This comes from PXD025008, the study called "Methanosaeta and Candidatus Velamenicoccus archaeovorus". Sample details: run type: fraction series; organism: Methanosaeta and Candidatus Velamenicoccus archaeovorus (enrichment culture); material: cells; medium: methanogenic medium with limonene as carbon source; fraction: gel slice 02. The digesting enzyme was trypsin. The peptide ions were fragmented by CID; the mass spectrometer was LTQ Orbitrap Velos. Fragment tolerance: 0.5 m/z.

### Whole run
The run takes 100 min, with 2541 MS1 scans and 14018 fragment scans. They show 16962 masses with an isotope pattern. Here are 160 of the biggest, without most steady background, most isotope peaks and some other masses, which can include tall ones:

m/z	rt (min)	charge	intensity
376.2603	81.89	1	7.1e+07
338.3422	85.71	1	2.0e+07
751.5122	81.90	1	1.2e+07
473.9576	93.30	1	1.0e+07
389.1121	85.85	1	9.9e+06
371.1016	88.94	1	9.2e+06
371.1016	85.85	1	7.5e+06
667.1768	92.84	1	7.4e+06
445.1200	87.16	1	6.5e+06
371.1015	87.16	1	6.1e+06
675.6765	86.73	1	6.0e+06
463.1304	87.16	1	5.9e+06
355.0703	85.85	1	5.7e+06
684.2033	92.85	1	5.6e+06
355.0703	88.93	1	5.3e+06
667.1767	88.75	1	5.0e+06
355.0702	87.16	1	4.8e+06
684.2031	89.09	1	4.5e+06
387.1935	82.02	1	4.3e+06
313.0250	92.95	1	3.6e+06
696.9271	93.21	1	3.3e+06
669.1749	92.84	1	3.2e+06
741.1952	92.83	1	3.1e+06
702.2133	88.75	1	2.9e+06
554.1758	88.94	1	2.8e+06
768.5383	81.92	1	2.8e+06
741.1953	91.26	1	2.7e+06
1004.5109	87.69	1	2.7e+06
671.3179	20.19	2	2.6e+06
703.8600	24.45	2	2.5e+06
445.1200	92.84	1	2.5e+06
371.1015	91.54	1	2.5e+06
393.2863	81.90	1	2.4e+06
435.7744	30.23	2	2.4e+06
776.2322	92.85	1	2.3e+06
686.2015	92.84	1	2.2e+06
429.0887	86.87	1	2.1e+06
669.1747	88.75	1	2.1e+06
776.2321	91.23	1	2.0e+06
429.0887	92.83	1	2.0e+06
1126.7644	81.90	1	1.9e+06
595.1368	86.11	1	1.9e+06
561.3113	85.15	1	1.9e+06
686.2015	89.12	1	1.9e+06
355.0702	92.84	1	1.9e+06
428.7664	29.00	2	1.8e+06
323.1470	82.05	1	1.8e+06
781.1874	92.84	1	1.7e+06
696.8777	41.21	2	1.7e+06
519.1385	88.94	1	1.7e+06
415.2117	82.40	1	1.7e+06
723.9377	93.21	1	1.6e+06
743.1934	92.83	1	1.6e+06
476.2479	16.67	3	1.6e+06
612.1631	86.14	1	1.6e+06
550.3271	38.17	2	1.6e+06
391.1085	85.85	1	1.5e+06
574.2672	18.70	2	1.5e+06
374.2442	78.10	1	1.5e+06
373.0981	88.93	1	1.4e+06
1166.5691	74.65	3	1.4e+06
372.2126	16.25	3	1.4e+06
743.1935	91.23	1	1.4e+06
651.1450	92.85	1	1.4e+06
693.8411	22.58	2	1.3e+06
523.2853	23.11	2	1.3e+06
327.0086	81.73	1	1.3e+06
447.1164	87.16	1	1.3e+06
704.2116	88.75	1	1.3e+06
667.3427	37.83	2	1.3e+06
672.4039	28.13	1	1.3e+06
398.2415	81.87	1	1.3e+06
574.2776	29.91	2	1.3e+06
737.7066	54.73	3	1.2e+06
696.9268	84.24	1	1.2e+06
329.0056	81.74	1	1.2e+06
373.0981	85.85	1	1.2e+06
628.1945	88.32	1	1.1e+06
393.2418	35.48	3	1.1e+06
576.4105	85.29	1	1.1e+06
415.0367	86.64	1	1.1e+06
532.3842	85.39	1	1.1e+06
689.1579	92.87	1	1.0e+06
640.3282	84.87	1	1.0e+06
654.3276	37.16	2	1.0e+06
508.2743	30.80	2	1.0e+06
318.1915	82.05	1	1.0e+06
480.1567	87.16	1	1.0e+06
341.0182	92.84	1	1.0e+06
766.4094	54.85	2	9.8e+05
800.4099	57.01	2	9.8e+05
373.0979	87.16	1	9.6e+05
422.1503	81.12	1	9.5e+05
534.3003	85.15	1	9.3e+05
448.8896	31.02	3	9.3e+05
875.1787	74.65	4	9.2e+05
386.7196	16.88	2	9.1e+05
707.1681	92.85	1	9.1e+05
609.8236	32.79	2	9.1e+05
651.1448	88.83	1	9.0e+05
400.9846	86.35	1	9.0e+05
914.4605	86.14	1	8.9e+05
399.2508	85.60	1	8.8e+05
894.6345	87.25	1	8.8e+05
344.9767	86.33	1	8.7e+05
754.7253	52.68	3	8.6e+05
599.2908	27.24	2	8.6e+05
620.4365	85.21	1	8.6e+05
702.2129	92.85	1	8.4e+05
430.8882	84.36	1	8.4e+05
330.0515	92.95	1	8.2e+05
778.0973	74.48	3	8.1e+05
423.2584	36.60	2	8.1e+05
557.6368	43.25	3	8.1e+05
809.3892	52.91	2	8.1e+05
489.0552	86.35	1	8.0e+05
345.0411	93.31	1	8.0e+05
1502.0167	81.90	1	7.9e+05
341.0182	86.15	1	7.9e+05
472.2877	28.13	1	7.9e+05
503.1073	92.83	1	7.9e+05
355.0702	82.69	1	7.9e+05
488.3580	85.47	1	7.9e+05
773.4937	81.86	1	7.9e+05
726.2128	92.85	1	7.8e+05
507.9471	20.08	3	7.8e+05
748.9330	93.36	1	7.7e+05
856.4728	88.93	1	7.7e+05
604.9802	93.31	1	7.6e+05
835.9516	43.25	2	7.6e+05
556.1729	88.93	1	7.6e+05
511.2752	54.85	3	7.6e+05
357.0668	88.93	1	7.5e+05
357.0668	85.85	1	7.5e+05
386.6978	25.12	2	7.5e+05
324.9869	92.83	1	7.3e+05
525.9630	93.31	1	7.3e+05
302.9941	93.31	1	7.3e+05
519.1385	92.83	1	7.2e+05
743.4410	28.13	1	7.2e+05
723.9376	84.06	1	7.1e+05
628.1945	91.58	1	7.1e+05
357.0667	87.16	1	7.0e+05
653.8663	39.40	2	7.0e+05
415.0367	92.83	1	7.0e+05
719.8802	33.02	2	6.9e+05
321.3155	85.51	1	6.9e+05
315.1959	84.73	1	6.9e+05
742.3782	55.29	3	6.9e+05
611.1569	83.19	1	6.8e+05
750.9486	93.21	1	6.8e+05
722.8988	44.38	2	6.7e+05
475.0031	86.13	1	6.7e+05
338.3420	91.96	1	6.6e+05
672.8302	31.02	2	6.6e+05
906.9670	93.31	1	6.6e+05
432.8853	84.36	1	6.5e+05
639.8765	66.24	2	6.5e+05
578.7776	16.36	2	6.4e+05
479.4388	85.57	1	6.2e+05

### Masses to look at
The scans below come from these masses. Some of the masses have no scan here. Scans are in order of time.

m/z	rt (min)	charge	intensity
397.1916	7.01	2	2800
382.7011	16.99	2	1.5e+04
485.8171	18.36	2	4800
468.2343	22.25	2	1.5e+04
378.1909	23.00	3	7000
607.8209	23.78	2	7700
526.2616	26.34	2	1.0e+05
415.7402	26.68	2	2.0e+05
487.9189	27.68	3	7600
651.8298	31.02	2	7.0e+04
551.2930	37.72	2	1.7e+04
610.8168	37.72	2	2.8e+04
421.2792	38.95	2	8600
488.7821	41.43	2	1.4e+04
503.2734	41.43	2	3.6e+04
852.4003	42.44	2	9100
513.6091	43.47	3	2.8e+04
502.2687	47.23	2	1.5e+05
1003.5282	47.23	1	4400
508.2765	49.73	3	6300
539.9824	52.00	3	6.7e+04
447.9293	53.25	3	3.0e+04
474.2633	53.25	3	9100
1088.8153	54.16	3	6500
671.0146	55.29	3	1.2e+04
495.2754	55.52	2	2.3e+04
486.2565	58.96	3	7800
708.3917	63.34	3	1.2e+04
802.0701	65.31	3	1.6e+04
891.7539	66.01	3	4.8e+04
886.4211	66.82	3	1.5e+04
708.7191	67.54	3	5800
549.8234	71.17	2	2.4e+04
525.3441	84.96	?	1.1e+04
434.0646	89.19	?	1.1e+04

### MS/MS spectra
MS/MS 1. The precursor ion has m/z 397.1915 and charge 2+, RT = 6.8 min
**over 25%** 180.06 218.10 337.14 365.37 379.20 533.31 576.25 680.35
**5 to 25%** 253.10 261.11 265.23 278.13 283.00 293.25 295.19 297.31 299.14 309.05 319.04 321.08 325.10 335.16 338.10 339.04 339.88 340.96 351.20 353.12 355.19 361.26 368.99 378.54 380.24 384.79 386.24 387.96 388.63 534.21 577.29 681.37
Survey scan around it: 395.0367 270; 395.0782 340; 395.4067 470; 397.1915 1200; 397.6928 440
Fragment annotation:
m/z 218.10: y2
m/z 261.11: b2
m/z 340.96: y6++
m/z 533.31: y5
m/z 534.21: y5 M+1
m/z 576.25: b5
m/z 577.29: b5 M+1
m/z 680.35: y6
m/z 681.37: y6 M+1
Putative peptide: IM(ox)DAEAK (strong)

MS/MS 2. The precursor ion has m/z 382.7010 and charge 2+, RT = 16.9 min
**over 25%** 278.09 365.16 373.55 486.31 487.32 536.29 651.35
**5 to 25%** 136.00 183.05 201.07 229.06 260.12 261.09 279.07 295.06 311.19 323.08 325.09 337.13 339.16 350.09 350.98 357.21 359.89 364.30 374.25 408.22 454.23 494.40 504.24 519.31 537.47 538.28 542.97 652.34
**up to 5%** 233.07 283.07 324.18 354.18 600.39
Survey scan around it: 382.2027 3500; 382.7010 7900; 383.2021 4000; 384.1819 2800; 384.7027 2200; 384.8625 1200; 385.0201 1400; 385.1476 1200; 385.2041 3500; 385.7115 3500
Fragment annotation:
m/z 201.07: a2
m/z 229.06: b2
m/z 261.09: y3
m/z 339.16: b3-H2O
m/z 357.21: b3
m/z 373.55: precursor-H2O++
m/z 408.22: y4
m/z 486.31: b4-H2O
m/z 487.32: b4-H2O M+1
m/z 504.24: b4
m/z 519.31: y5-NH3
m/z 536.29: y5
m/z 537.47: y5 M+1
m/z 600.39: b6-H2O
m/z 651.35: y6
m/z 652.34: y6 M+1
Putative peptide: IDQFGGK (strong)

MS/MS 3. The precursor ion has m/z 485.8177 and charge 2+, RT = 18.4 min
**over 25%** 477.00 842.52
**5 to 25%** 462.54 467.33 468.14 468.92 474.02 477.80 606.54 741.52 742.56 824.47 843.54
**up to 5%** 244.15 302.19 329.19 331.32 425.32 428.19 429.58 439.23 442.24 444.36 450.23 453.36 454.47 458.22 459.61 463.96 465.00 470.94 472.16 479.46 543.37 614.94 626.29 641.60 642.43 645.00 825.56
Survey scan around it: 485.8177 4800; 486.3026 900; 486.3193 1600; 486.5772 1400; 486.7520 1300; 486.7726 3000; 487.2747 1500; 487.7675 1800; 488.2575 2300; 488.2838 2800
Fragment annotation:
m/z 244.15: y2
m/z 329.19: b3
m/z 331.32: y3
m/z 444.36: y4
m/z 477.00: precursor-H2O++
m/z 543.37: y5
m/z 642.43: y6
m/z 741.52: y7
m/z 742.56: y7 M+1
m/z 842.52: y8
m/z 843.54: y8 M+1
Putative peptide: KTVVVLSPK (very strong)

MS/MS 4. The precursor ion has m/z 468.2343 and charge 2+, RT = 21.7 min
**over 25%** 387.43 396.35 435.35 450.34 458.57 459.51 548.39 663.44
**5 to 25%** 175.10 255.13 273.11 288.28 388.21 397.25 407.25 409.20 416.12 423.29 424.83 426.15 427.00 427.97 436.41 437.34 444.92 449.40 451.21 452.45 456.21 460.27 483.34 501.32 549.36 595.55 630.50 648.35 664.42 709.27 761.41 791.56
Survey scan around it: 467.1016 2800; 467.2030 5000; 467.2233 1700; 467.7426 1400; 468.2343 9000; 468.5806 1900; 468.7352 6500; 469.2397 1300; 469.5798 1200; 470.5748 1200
Fragment annotation:
m/z 175.10: y1
m/z 255.13: b3-H2O
m/z 273.11: b3
m/z 288.28: y2
m/z 387.43: y6-H2O++
m/z 396.35: y6++
m/z 424.83: y7++
m/z 435.35: y3
m/z 436.41: y3 M+1
m/z 459.51: precursor-H2O++
m/z 483.34: b5-H2O
m/z 501.32: b5
m/z 548.39: y4
m/z 549.36: y4 M+1
m/z 648.35: b6
m/z 663.44: y5
m/z 664.42: y5 M+1
m/z 761.41: b7
m/z 791.56: y6
Putative peptide: SGQDLM(ox)IR (very strong)

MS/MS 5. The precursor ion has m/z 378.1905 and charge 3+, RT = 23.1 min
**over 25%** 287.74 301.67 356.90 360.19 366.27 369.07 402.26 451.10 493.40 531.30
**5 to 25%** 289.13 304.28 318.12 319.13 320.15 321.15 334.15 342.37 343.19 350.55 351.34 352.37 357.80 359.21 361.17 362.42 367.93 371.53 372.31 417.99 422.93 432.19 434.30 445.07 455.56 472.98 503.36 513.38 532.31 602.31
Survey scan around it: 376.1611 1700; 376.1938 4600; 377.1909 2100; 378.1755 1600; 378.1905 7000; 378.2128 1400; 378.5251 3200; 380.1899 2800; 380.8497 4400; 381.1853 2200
Fragment annotation:
m/z 289.13: y2
m/z 301.67: y5++ or b5++
m/z 366.27: b6++
m/z 402.26: y3
m/z 422.93: b7++
m/z 432.19: b3
m/z 493.40: y8++
m/z 531.30: y4
m/z 532.31: y4 M+1
m/z 602.31: y5 or b5
Putative peptide: FM(ox)HVAELNR (very strong)

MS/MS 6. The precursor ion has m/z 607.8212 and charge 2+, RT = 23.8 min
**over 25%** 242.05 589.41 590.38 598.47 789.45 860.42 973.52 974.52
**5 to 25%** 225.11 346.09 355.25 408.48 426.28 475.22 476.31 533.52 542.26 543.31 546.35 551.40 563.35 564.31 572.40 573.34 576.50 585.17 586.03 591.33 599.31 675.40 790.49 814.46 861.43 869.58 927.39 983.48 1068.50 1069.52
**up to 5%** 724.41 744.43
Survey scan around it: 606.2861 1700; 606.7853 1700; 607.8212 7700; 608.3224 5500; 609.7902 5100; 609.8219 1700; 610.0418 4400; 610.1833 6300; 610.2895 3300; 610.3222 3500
Fragment annotation:
m/z 225.11: b2-NH3
m/z 242.05: b2
m/z 346.09: y3
m/z 355.25: b3
m/z 426.28: b4
m/z 475.22: y4
m/z 542.26: y10-H2O++
m/z 546.35: y5
m/z 551.40: y10++
m/z 598.47: precursor-H2O++
m/z 675.40: y6
m/z 789.45: y7
m/z 790.49: y7 M+1
m/z 860.42: y8
m/z 861.43: y8 M+1
m/z 869.58: b8
m/z 973.52: y9
m/z 974.52: y9 M+1
m/z 1068.50: b10
m/z 1069.52: b10 M+1
Putative peptide: IQIANEAEAQK (very strong)

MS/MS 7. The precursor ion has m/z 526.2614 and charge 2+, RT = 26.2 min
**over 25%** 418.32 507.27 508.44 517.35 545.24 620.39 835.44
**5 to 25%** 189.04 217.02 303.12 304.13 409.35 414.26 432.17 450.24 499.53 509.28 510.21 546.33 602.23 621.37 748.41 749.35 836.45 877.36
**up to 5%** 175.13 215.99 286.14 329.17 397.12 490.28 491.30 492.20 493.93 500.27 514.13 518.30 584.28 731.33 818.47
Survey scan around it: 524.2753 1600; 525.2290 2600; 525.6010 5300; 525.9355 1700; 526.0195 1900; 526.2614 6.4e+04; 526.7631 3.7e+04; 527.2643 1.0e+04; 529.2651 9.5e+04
Fragment annotation:
m/z 175.13: y1
m/z 189.04: a2
m/z 217.02: b2
m/z 303.12: y2
m/z 304.13: b3
m/z 409.35: y7-H2O++
m/z 414.26: b4-H2O
m/z 418.32: y7++
m/z 432.17: b4
m/z 450.24: y3
m/z 490.28: y4-NH3
m/z 507.27: y4
m/z 508.44: y4 M+1
m/z 517.35: precursor-H2O++
m/z 545.24: b5
m/z 546.33: b5 M+1
m/z 584.28: b6-H2O
m/z 602.23: b6
m/z 620.39: y5
m/z 621.37: y5 M+1
m/z 748.41: y6
m/z 749.35: b7
m/z 818.47: y7-NH3
m/z 835.44: y7
m/z 836.45: y7 M+1
m/z 877.36: b8
Putative peptide: SESQLGFQR (very strong)

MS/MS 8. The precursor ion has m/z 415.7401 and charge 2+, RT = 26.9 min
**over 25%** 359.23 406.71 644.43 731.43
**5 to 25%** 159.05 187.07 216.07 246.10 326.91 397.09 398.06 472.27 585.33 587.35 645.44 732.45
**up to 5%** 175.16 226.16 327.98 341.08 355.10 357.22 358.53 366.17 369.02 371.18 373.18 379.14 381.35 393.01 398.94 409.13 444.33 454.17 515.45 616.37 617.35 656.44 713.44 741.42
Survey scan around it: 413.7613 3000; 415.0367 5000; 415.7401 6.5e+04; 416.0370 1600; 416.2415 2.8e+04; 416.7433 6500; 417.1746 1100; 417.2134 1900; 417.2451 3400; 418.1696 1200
Fragment annotation:
m/z 159.05: a2
m/z 175.16: y1
m/z 187.07: b2
m/z 216.07: a3
m/z 226.16: b3-H2O
m/z 246.10: y2
m/z 359.23: y3
m/z 366.17: y7++
m/z 406.71: precursor-H2O++
m/z 444.33: a5
m/z 454.17: b5-H2O
m/z 472.27: b5 or y4
m/z 585.33: b6
m/z 587.35: y5
m/z 644.43: y6
m/z 645.44: y6 M+1
m/z 656.44: b7
m/z 713.44: y7-H2O
m/z 731.43: y7
m/z 732.45: y7 M+1
Putative peptide: VSGDILAR (very strong)

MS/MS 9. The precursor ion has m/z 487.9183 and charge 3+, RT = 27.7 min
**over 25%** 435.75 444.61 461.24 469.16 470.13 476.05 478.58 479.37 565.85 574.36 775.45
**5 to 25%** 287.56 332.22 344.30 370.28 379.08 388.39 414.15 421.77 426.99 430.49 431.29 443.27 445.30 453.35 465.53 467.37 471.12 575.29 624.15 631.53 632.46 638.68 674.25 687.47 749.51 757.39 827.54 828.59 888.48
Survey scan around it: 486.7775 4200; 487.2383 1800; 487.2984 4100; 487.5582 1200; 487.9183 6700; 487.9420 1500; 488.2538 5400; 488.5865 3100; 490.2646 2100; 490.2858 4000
Fragment annotation:
m/z 332.22: y4
m/z 344.30: y7++
m/z 388.39: b7++
m/z 435.75: b8-H2O++
m/z 443.27: y5-H2O
m/z 444.61: b8++
m/z 461.24: y5
m/z 565.85: b10++
m/z 574.36: y6
m/z 575.29: y6 M+1
m/z 674.25: b6
m/z 687.47: y7
m/z 757.39: b7-H2O
m/z 775.45: b7
m/z 888.48: b8
Putative peptide: VDKDDTTIIEGAGK (very strong)

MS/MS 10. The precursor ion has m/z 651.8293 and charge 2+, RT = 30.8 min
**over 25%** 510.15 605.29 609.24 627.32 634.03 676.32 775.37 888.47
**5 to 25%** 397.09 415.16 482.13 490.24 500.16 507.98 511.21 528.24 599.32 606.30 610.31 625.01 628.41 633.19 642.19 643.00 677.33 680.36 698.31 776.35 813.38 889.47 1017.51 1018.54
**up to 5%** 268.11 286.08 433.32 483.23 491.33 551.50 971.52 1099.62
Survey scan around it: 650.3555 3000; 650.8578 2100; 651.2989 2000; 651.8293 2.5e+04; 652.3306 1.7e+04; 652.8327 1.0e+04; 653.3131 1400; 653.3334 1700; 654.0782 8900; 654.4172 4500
Fragment annotation:
m/z 268.11: b3-H2O
m/z 286.08: b3
m/z 397.09: b4-H2O
m/z 415.16: b4
m/z 433.32: y4
m/z 490.24: y5
m/z 491.33: y5 M+1
m/z 510.15: b5-H2O
m/z 528.24: b5
m/z 599.32: a6
m/z 605.29: y6
m/z 606.30: y6 M+1
m/z 609.24: b6-H2O
m/z 627.32: b6
m/z 628.41: b6 M+1
m/z 643.00: precursor-H2O++
m/z 676.32: y7
m/z 677.33: y7 M+1
m/z 680.36: b7-H2O
m/z 698.31: b7
m/z 775.37: y8
m/z 776.35: y8 M+1
m/z 813.38: b8
m/z 888.47: y9
m/z 889.47: y9 M+1
m/z 971.52: b10
m/z 1017.51: y10
m/z 1018.54: y10 M+1
Putative peptide: EGVEIVADGTQGK (very strong)

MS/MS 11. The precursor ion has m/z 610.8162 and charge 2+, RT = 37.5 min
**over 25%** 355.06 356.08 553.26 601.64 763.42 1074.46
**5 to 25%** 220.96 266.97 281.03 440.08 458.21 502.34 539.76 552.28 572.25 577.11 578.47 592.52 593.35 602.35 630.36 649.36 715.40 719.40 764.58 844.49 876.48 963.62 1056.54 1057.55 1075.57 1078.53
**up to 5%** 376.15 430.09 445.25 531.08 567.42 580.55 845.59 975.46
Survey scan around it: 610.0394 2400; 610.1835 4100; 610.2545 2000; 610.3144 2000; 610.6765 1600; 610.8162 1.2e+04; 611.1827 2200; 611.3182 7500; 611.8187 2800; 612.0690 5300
Fragment annotation: none
Putative peptide: none found

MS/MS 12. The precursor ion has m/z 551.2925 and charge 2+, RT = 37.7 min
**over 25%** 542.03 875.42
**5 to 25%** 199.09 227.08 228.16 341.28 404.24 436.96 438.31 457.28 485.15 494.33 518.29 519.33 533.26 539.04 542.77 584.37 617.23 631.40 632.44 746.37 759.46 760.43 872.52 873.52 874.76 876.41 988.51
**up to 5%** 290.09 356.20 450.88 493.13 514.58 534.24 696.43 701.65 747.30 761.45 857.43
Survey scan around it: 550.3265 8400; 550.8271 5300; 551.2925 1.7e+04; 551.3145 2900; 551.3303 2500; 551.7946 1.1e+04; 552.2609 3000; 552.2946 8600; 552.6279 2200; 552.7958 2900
Fragment annotation:
m/z 199.09: a2
m/z 227.08: b2
m/z 290.09: y2
m/z 356.20: b3
m/z 438.31: y7++
m/z 457.28: a4
m/z 485.15: b4
m/z 518.29: y4
m/z 519.33: y4 M+1
m/z 542.03: precursor-H2O++
m/z 584.37: b5
m/z 617.23: y5
m/z 746.37: y6
m/z 747.30: y6 M+1
m/z 857.43: y7-H2O
m/z 875.42: y7
m/z 876.41: y7 M+1
m/z 988.51: y8
Putative peptide: IIEEVDIDR (very strong)

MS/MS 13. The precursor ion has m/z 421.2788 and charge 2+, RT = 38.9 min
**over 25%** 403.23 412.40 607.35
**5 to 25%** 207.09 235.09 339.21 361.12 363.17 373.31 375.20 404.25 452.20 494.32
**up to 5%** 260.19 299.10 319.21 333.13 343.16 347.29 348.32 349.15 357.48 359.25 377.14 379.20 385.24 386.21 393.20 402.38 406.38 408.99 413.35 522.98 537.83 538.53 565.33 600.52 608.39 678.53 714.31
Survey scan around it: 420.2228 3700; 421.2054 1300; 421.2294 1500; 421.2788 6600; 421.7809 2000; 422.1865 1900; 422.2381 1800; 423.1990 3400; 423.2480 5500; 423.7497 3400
Fragment annotation:
m/z 260.19: y2
m/z 339.21: b3-NH3
m/z 373.31: y3
m/z 412.40: precursor-H2O++
m/z 452.20: b4-NH3
m/z 565.33: b5-NH3
m/z 600.52: y5
m/z 678.53: b6-NH3
Putative peptide: QLNIILK (moderate)

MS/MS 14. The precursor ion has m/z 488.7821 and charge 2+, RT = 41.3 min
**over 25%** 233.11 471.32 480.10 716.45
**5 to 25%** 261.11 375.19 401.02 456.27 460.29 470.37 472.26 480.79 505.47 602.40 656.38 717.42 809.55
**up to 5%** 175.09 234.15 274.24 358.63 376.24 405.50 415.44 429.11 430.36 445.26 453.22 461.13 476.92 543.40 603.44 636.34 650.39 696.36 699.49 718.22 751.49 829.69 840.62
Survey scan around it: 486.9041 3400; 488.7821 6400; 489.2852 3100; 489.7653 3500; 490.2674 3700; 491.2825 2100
Fragment annotation:
m/z 175.09: y1
m/z 233.11: a2
m/z 261.11: b2
m/z 274.24: y2
m/z 375.19: b3 or y3
m/z 415.44: y7++
m/z 460.29: a4
m/z 470.37: b4-H2O
m/z 471.32: b4-NH3 or y4-H2O
m/z 480.10: precursor-H2O++
m/z 602.40: y5 or b5
m/z 699.49: y6-NH3
m/z 716.45: y6
m/z 717.42: y6 M+1
Putative peptide: FLNLNTVR (strong)

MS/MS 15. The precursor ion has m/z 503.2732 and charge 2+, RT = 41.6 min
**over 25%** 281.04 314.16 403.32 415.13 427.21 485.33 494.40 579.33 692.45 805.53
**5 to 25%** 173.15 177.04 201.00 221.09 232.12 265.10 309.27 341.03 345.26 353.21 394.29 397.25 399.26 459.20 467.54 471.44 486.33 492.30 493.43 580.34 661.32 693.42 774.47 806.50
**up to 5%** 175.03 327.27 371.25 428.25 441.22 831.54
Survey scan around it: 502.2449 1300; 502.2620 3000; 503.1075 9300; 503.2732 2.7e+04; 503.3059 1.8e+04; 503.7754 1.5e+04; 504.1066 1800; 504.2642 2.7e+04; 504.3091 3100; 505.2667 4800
Fragment annotation:
m/z 173.15: a2
m/z 175.03: y1
m/z 201.00: b2
m/z 232.12: y2
m/z 314.16: b3
m/z 327.27: y3-H2O
m/z 345.26: y3
m/z 394.29: y7-H2O++
m/z 399.26: a4
m/z 403.32: y7++
m/z 427.21: b4
m/z 428.25: b4 M+1
m/z 492.30: y4
m/z 493.43: y4 M+1
m/z 494.40: precursor-H2O++
m/z 579.33: y5
m/z 580.34: y5 M+1
m/z 661.32: b6
m/z 692.45: y6
m/z 693.42: y6 M+1
m/z 774.47: b7
m/z 805.53: y7
m/z 806.50: y7 M+1
m/z 831.54: b8
Putative peptide: AELLSM(ox)LGR (very strong)

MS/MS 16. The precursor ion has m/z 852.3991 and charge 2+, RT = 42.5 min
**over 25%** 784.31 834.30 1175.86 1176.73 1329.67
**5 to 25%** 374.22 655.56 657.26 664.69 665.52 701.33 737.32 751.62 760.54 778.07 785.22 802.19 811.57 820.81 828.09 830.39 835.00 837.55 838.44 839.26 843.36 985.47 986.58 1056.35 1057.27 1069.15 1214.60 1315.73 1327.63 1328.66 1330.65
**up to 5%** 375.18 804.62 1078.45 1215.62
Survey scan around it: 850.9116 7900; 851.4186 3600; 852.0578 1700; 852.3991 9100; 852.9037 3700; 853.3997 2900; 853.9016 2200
Fragment annotation:
m/z 701.33: b8-H2O
m/z 737.32: y6
m/z 751.62: y14-H2O++
m/z 760.54: y14++
m/z 838.44: y7
m/z 839.26: y7 M+1
m/z 843.36: precursor-H2O++
m/z 985.47: y8
m/z 986.58: y8 M+1
m/z 1056.35: y9
m/z 1057.27: y9 M+1
m/z 1078.45: b11-H2O
m/z 1214.60: y11
m/z 1215.62: y11 M+1
m/z 1315.73: y12
Putative peptide: LAGM(ox)TGTAFTEANEFK (strong)

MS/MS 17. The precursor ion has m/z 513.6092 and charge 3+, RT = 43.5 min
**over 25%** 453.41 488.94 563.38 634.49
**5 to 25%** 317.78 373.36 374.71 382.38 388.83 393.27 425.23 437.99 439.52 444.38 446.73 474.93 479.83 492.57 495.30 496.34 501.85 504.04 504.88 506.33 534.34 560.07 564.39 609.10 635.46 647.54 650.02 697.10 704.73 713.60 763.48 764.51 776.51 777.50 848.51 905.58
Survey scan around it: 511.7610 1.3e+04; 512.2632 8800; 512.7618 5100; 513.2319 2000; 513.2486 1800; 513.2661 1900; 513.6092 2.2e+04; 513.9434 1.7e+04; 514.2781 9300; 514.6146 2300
Fragment annotation:
m/z 317.78: y6++
m/z 373.36: y7-H2O++
m/z 382.38: y7++
m/z 388.83: b6++
m/z 393.27: y3
m/z 444.38: b7-H2O++
m/z 446.73: y8++
m/z 453.41: b7++
m/z 479.83: b8-H2O++
m/z 488.94: b8++
m/z 506.33: y4
m/z 534.34: b4
m/z 563.38: y5
m/z 564.39: y5 M+1
m/z 634.49: y6
m/z 635.46: y6 M+1
m/z 647.54: b11++ or b5
m/z 697.10: b12++
m/z 713.60: y12++
m/z 763.48: y7
m/z 764.51: y7 M+1
m/z 776.51: b6
m/z 777.50: b6 M+1
m/z 905.58: b7
Putative peptide: IKEYLEEAGLM(ox)VK (very strong)

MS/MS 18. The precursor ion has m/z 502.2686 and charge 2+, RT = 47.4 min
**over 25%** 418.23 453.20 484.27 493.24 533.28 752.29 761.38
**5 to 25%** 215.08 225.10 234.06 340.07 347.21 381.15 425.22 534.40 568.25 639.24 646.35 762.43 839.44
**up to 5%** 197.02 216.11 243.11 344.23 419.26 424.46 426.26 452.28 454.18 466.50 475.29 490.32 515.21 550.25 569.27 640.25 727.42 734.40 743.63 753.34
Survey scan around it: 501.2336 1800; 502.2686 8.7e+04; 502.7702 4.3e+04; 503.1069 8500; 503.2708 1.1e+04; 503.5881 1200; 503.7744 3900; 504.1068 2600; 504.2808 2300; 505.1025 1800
Fragment annotation:
m/z 215.08: a2
m/z 225.10: b2-H2O
m/z 234.06: y2
m/z 243.11: b2
m/z 340.07: b3-H2O
m/z 347.21: y3
m/z 381.15: y7++
m/z 418.23: y4
m/z 419.26: y4 M+1
m/z 453.20: b4-H2O
m/z 454.18: b4-H2O M+1
m/z 493.24: precursor-H2O++
m/z 515.21: y5-H2O
m/z 533.28: y5
m/z 534.40: y5 M+1
m/z 568.25: b5-H2O
m/z 639.24: b6-H2O
m/z 640.25: b6-H2O M+1
m/z 646.35: y6
m/z 752.29: b7-H2O
m/z 753.34: b7-H2O M+1
m/z 761.38: y7
m/z 762.43: y7 M+1
m/z 839.44: b8-H2O
Putative peptide: EIDLDALSK (very strong)

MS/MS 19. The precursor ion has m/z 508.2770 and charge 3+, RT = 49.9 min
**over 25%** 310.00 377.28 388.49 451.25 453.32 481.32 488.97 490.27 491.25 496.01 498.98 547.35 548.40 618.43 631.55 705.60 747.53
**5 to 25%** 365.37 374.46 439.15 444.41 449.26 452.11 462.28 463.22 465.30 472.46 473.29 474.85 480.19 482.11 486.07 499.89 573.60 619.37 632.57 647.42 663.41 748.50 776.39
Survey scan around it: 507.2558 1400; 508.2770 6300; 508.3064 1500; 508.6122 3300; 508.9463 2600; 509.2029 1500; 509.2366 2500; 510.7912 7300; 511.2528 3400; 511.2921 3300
Compared with scan 17, this peptide measures about 16.00 Da lighter. The peaks in common include that scan's b6, b7++ and b8++. Shifted by that mass, divided by the ion's charge: that scan's y3 to 377.28, y4 to 490.27, y5 to 547.35, y6 to 618.43, y6++ to 310.00.
Fragment annotation:
m/z 310.00: y6++
m/z 374.46: y7++
m/z 377.28: y3
m/z 444.41: b7-H2O++
m/z 453.32: b7++
m/z 488.97: b8++
m/z 490.27: y4
m/z 547.35: y5
m/z 548.40: y5 M+1
m/z 618.43: y6
m/z 619.37: y6 M+1
m/z 647.42: b5
m/z 705.60: y12++
m/z 747.53: y7
m/z 748.50: y7 M+1
m/z 776.39: b6
Putative peptide: IKEYLEEAGLMVK (very strong)

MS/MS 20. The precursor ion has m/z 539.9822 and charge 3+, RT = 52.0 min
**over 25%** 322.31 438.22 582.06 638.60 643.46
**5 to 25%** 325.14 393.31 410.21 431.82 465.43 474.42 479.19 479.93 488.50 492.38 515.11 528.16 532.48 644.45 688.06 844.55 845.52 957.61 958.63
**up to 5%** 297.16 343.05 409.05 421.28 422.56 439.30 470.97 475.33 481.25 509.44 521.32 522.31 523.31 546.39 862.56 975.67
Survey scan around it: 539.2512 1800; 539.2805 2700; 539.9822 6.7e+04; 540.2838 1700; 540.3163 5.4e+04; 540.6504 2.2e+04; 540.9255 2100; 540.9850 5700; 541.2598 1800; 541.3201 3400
Fragment annotation:
m/z 322.31: y7++
m/z 325.14: b3-H2O
m/z 343.05: b3
m/z 431.82: b8++
m/z 438.22: b4-H2O
m/z 479.19: b9-H2O++
m/z 488.50: b9++
m/z 532.48: y11++
m/z 546.39: y6
m/z 582.06: y12++
m/z 638.60: y13++
m/z 643.46: y7
m/z 644.45: y7 M+1
m/z 688.06: y14++
m/z 844.55: b8-H2O
m/z 845.52: b8-H2O M+1
m/z 862.56: b8
m/z 957.61: b9-H2O
m/z 958.63: b9-H2O M+1
m/z 975.67: b9
Putative peptide: ENVIVGHLIPAGTGLK (very strong)

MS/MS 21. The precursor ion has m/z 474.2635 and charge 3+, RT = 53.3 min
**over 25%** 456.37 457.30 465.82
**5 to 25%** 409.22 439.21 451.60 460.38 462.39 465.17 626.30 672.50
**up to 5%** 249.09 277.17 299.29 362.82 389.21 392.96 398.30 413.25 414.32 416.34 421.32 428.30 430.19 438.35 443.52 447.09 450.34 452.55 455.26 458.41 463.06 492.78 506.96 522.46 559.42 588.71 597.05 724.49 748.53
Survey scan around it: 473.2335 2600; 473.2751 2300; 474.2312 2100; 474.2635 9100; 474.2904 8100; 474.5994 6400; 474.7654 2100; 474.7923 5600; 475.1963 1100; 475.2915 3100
Fragment annotation:
m/z 362.82: y6++
m/z 398.30: y7++
m/z 409.22: y3
m/z 439.21: y8-NH3++ or y8-H2O++
m/z 626.30: b6
m/z 724.49: y6
Putative peptide: KDILGVASDLYAR (strong)

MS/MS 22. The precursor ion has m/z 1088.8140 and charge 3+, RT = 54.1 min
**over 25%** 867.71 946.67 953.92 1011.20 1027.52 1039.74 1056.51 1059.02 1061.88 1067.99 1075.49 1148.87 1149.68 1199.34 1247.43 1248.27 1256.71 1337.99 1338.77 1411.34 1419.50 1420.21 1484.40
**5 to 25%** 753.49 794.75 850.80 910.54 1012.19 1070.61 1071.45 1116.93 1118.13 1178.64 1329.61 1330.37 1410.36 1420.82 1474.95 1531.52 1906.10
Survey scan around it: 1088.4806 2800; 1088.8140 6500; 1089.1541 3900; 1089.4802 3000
Fragment annotation:
m/z 753.49: b6
m/z 867.71: y15++ or b7
m/z 953.92: y17++
m/z 1011.20: y18++
m/z 1027.52: y27+++
m/z 1039.74: y19++
m/z 1075.49: y20++
m/z 1148.87: y21++
m/z 1199.34: y22++
m/z 1256.71: y23++
m/z 1337.99: y24++ or b24++
m/z 1419.50: y25++
m/z 1484.40: y26++
Putative peptide: IALEYYNTM(ox)AGDGDLELDSEHAYSQN(deam)AEK (very weak); else IALEYYNTM(ox)AGDGDLELDSEHAYSQ(deam)NAEK (very weak)

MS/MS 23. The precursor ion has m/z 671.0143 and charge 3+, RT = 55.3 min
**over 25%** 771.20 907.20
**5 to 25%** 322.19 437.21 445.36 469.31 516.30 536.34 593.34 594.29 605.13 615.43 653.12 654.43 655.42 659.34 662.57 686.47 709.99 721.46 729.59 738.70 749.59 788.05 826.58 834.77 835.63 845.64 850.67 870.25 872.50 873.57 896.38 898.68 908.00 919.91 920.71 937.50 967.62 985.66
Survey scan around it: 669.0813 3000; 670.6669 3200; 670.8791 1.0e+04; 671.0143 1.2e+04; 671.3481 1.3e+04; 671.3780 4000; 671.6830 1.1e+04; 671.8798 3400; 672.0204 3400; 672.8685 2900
Fragment annotation:
m/z 322.19: y2
m/z 437.21: y3
m/z 469.31: y8++
m/z 593.34: y5
m/z 594.29: y5 M+1
m/z 605.13: y15+++
m/z 709.99: b12++
m/z 721.46: y6
m/z 738.70: b13++
m/z 788.05: b14++
m/z 845.64: b15++
m/z 850.67: y14++ or y7
m/z 907.20: y15++
m/z 937.50: y8
Putative peptide: VVINKPEFFSEQGVDFR (very strong)

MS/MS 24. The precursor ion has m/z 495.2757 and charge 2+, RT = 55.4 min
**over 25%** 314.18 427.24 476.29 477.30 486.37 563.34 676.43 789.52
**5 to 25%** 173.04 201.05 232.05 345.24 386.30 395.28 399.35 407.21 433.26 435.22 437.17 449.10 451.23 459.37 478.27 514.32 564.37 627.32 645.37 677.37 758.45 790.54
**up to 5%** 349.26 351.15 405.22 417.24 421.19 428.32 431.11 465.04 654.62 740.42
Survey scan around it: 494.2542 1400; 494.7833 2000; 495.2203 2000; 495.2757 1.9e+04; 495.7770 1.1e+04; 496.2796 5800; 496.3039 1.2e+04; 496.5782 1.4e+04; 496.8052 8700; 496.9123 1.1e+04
Compared with scan 15, the neutral mass is about 16.00 Da lighter. Recurring here: scan 15's b2, b3, b4, y2 and y3. Shifted by that mass: scan 15's b6 to 645.37, b7 to 758.45, y4 to 476.29, y5 to 563.34, y6 to 676.43.
Fragment annotation:
m/z 173.04: a2
m/z 201.05: b2
m/z 232.05: y2
m/z 314.18: b3
m/z 345.24: y3
m/z 386.30: y7-H2O++
m/z 395.28: y7++
m/z 427.24: b4
m/z 428.32: b4 M+1
m/z 476.29: y4
m/z 486.37: precursor-H2O++
m/z 514.32: b5
m/z 563.34: y5
m/z 564.37: y5 M+1
m/z 627.32: b6-H2O
m/z 645.37: b6
m/z 676.43: y6
m/z 677.37: y6 M+1
m/z 740.42: b7-H2O
m/z 758.45: b7
m/z 789.52: y7
m/z 790.54: y7 M+1
Putative peptide: AELLSMLGR (very strong)

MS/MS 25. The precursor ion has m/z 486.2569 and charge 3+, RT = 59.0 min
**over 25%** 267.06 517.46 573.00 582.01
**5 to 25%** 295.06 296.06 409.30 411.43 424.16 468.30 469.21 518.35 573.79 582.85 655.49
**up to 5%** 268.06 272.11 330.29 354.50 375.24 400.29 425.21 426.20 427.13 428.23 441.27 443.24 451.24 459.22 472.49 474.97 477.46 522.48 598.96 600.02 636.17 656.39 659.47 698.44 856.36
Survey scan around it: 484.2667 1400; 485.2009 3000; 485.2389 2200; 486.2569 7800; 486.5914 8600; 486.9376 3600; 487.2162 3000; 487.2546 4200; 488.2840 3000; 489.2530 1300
Fragment annotation:
m/z 267.06: a2
m/z 272.11: y2
m/z 295.06: b2
m/z 375.24: b6++
m/z 409.30: y3
m/z 411.43: y7++
m/z 424.16: b3
m/z 425.21: b3 M+1
m/z 468.30: b8++
m/z 469.21: y8++
m/z 517.46: y9++
m/z 522.48: y4
m/z 573.00: y10-H2O++
m/z 582.01: y10++
m/z 636.17: b5
m/z 655.49: y11++
Putative peptide: FFEPDLSVLHPR (very strong)

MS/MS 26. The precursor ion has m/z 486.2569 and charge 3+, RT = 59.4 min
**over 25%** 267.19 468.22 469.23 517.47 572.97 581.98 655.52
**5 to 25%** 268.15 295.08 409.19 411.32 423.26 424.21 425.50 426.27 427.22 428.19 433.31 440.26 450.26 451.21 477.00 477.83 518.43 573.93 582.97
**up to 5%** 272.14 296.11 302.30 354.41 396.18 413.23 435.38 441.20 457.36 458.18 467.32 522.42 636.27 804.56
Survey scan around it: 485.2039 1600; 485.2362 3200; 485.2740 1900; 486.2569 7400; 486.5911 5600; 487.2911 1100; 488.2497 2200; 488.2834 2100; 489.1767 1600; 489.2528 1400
Same precursor as scan 25 and at about the same time. Recurring here: that scan's y2, y3, y4, y7++, y8++, y9++, y10++ and y11++.
Fragment annotation:
m/z 267.19: a2
m/z 272.14: y2
m/z 295.08: b2
m/z 396.18: a3
m/z 409.19: y3
m/z 411.32: y7++
m/z 424.21: b3
m/z 468.22: b8++
m/z 469.23: y8++
m/z 517.47: y9++
m/z 522.42: y4
m/z 572.97: y10-H2O++
m/z 581.98: y10++
m/z 636.27: b5
m/z 655.52: y11++
Putative peptide: FFEPDLSVLHPR (very strong)

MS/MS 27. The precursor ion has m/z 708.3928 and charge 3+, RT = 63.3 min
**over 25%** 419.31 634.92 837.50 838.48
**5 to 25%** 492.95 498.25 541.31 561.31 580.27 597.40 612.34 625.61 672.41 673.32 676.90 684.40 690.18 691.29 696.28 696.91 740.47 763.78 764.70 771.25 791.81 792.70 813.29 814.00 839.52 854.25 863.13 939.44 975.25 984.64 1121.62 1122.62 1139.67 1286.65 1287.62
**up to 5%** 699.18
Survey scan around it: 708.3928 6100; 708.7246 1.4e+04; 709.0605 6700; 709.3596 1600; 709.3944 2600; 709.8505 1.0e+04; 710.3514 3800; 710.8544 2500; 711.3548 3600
Fragment annotation:
m/z 419.31: y8++
m/z 492.95: y9++
m/z 498.25: b5
m/z 541.31: y5
m/z 561.31: b12-H2O++
m/z 580.27: b6-NH3
m/z 597.40: b6
m/z 612.34: y6
m/z 634.92: b13-H2O++
m/z 676.90: y13++
m/z 684.40: b7
m/z 740.47: y7
m/z 763.78: y15++
m/z 771.25: b8
m/z 791.81: b16++
m/z 813.29: y16++
m/z 837.50: y8
m/z 838.48: y8 M+1
m/z 863.13: y17++
m/z 939.44: b10
m/z 975.25: b20++
m/z 984.64: y9
m/z 1121.62: b12-H2O
m/z 1122.62: b12-H2O M+1
m/z 1139.67: b12
m/z 1286.65: b13
m/z 1287.62: b13 M+1
Putative peptide: NNGLVVSSPALSFPQAPVGIR (very strong)

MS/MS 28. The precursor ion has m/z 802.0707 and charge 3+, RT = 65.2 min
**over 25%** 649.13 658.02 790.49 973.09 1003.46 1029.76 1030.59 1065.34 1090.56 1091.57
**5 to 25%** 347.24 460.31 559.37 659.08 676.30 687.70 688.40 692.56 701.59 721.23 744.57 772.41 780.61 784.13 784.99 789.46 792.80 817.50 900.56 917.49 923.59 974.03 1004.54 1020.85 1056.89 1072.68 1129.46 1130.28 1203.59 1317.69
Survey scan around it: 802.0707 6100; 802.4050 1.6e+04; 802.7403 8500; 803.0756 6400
Fragment annotation:
m/z 347.24: y3
m/z 460.31: y4
m/z 559.37: y5
m/z 649.13: b12-H2O++
m/z 658.02: b12++
m/z 676.30: b6
m/z 687.70: y13++
m/z 688.40: y6
m/z 692.56: b13-H2O++
m/z 701.59: b13++
m/z 744.57: y14++
m/z 772.41: b7-NH3
m/z 789.46: b7
m/z 817.50: y7
m/z 917.49: b8
m/z 923.59: b17++
m/z 973.09: b18++
m/z 1003.46: y9
m/z 1004.54: y9 M+1
m/z 1029.76: b19++
m/z 1065.34: b20++
m/z 1090.56: y10
m/z 1091.57: y10 M+1
m/z 1129.46: b21++ or y21-H2O++
m/z 1203.59: y11
m/z 1317.69: y12
Putative peptide: QQNASFIQLGNLSGEEEVLAEK (very strong)

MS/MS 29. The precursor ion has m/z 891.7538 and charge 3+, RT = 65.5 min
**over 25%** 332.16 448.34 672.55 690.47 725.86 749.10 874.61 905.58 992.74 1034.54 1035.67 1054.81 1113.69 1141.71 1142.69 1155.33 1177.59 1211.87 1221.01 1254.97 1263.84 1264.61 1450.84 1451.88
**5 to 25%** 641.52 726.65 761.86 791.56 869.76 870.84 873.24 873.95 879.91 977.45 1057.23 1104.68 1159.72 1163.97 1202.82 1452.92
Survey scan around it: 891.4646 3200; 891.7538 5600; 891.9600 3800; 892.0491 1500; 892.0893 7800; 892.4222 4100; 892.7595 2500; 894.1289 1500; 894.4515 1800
Fragment annotation:
m/z 448.34: y4
m/z 672.55: b6-H2O
m/z 690.47: b6
m/z 791.56: y7 or b7
m/z 977.45: b9
m/z 1159.72: b11-H2O
m/z 1163.97: b21++
m/z 1177.59: b11
m/z 1263.84: y11 or b23++
Putative peptide: M(ox)TIQTVTADSITMDIEDN(deam)DITLSK via the M+1 peak (moderate); else M(ox)TIQTVTADSITMDIEDNDITLSK via the M+2 peak (very weak)

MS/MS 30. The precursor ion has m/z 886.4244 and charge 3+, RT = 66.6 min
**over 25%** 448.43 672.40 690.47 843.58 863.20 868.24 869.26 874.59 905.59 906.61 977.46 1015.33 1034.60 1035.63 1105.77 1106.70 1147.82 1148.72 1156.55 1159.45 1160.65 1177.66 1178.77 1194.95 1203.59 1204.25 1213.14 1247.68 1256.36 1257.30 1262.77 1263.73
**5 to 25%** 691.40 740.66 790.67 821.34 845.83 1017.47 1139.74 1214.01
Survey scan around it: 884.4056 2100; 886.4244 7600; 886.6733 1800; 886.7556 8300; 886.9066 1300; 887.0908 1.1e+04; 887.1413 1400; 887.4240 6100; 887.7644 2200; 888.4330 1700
Fragment annotation:
m/z 448.43: y4
m/z 906.61: y8
m/z 1035.63: y9
m/z 1148.72: y10
m/z 1156.55: y21++
m/z 1262.77: b12
m/z 1263.73: y11
Putative peptide: MTIQTVTADSITMDIEDN(deam)DITLSK via the M+1 peak (moderate); else MTIQ(deam)TVTADSITMDIEDNDITLSK via the M+1 peak (very weak)

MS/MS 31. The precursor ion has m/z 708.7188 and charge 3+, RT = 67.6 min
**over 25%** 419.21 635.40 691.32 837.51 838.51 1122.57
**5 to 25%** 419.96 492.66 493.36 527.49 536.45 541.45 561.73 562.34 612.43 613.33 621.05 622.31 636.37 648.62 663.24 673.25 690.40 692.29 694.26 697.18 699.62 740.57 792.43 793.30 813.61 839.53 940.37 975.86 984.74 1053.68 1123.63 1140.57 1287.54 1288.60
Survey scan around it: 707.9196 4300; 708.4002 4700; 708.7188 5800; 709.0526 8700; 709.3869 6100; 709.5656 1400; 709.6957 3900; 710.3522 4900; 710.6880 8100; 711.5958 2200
Against scan 27, the neutral mass is about 0.98 Da heavier. Recurring here: scan 27's y5, y6, y7, y8, y8++, y9 and y16++.
Fragment annotation:
m/z 419.21: y8++
m/z 527.49: b11++ or y10-H2O++
m/z 536.45: y10++
m/z 541.45: y5
m/z 561.73: b12-H2O++
m/z 612.43: y6
m/z 635.40: b13-H2O++
m/z 740.57: y7
m/z 792.43: b16++
m/z 813.61: y16++
m/z 837.51: y8
m/z 838.51: y8 M+1
m/z 940.37: b10
m/z 975.86: b20++
m/z 984.74: y9
m/z 1122.57: b12-H2O
m/z 1123.63: b12-H2O M+1
m/z 1140.57: b12
m/z 1287.54: b13
m/z 1288.60: b13 M+1
Putative peptide: NN(deam)GLVVSSPALSFPQAPVGIR (moderate); else N(deam)NGLVVSSPALSFPQAPVGIR (very weak)

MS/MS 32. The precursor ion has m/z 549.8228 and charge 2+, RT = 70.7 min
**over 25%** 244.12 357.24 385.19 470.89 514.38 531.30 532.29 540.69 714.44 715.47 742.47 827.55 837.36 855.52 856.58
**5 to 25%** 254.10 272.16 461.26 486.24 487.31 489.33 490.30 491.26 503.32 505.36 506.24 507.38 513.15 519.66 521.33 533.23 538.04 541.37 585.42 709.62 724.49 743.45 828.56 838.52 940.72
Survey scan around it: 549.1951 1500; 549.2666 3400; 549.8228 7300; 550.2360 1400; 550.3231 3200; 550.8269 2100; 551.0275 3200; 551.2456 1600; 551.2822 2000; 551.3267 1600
Fragment annotation:
m/z 244.12: y2 or a3
m/z 254.10: b3-H2O
m/z 272.16: b3
m/z 357.24: y3
m/z 385.19: b4
m/z 470.89: y8++
m/z 514.38: b5 or y9++
m/z 585.42: y5
m/z 714.44: y6
m/z 715.47: y6 M+1
m/z 724.49: b7-H2O
m/z 742.47: b7
m/z 743.45: b7 M+1
m/z 827.55: y7
m/z 828.56: y7 M+1
m/z 855.52: b8
m/z 856.58: b8 M+1
m/z 940.72: y8
Putative peptide: ASLLEDLIPK (very strong)

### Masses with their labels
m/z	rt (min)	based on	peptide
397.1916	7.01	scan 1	IM(ox)DAEAK
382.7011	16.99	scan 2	IDQFGGK
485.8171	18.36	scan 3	KTVVVLSPK
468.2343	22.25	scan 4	SGQDLM(ox)IR
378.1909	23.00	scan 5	FM(ox)HVAELNR
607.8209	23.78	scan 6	IQIANEAEAQK
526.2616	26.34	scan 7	SESQLGFQR
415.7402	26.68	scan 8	VSGDILAR
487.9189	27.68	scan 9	VDKDDTTIIEGAGK
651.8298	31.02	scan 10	EGVEIVADGTQGK
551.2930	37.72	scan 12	IIEEVDIDR
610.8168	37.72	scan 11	unknown
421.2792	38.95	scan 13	QLNIILK (uncertain)
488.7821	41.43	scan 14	FLNLNTVR
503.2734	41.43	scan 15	AELLSM(ox)LGR
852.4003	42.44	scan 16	LAGM(ox)TGTAFTEANEFK
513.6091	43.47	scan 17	IKEYLEEAGLM(ox)VK
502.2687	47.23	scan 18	EIDLDALSK
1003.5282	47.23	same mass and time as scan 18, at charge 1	EIDLDALSK
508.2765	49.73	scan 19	IKEYLEEAGLMVK
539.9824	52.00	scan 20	ENVIVGHLIPAGTGLK
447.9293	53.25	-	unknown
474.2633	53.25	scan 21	KDILGVASDLYAR
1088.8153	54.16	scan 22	IALEYYNTM(ox)AGDGDLELDSEHAYSQN(deam)AEK (only a guess)
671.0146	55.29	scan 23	VVINKPEFFSEQGVDFR
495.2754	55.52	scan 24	AELLSMLGR
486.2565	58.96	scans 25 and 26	FFEPDLSVLHPR
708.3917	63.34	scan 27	NNGLVVSSPALSFPQAPVGIR
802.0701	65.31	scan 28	QQNASFIQLGNLSGEEEVLAEK
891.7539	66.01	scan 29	M(ox)TIQTVTADSITMDIEDN(deam)DITLSK via the M+1 peak (uncertain)
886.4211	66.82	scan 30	MTIQTVTADSITMDIEDN(deam)DITLSK via the M+1 peak (uncertain)
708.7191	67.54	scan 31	NN(deam)GLVVSSPALSFPQAPVGIR (site uncertain)
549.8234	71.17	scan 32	ASLLEDLIPK
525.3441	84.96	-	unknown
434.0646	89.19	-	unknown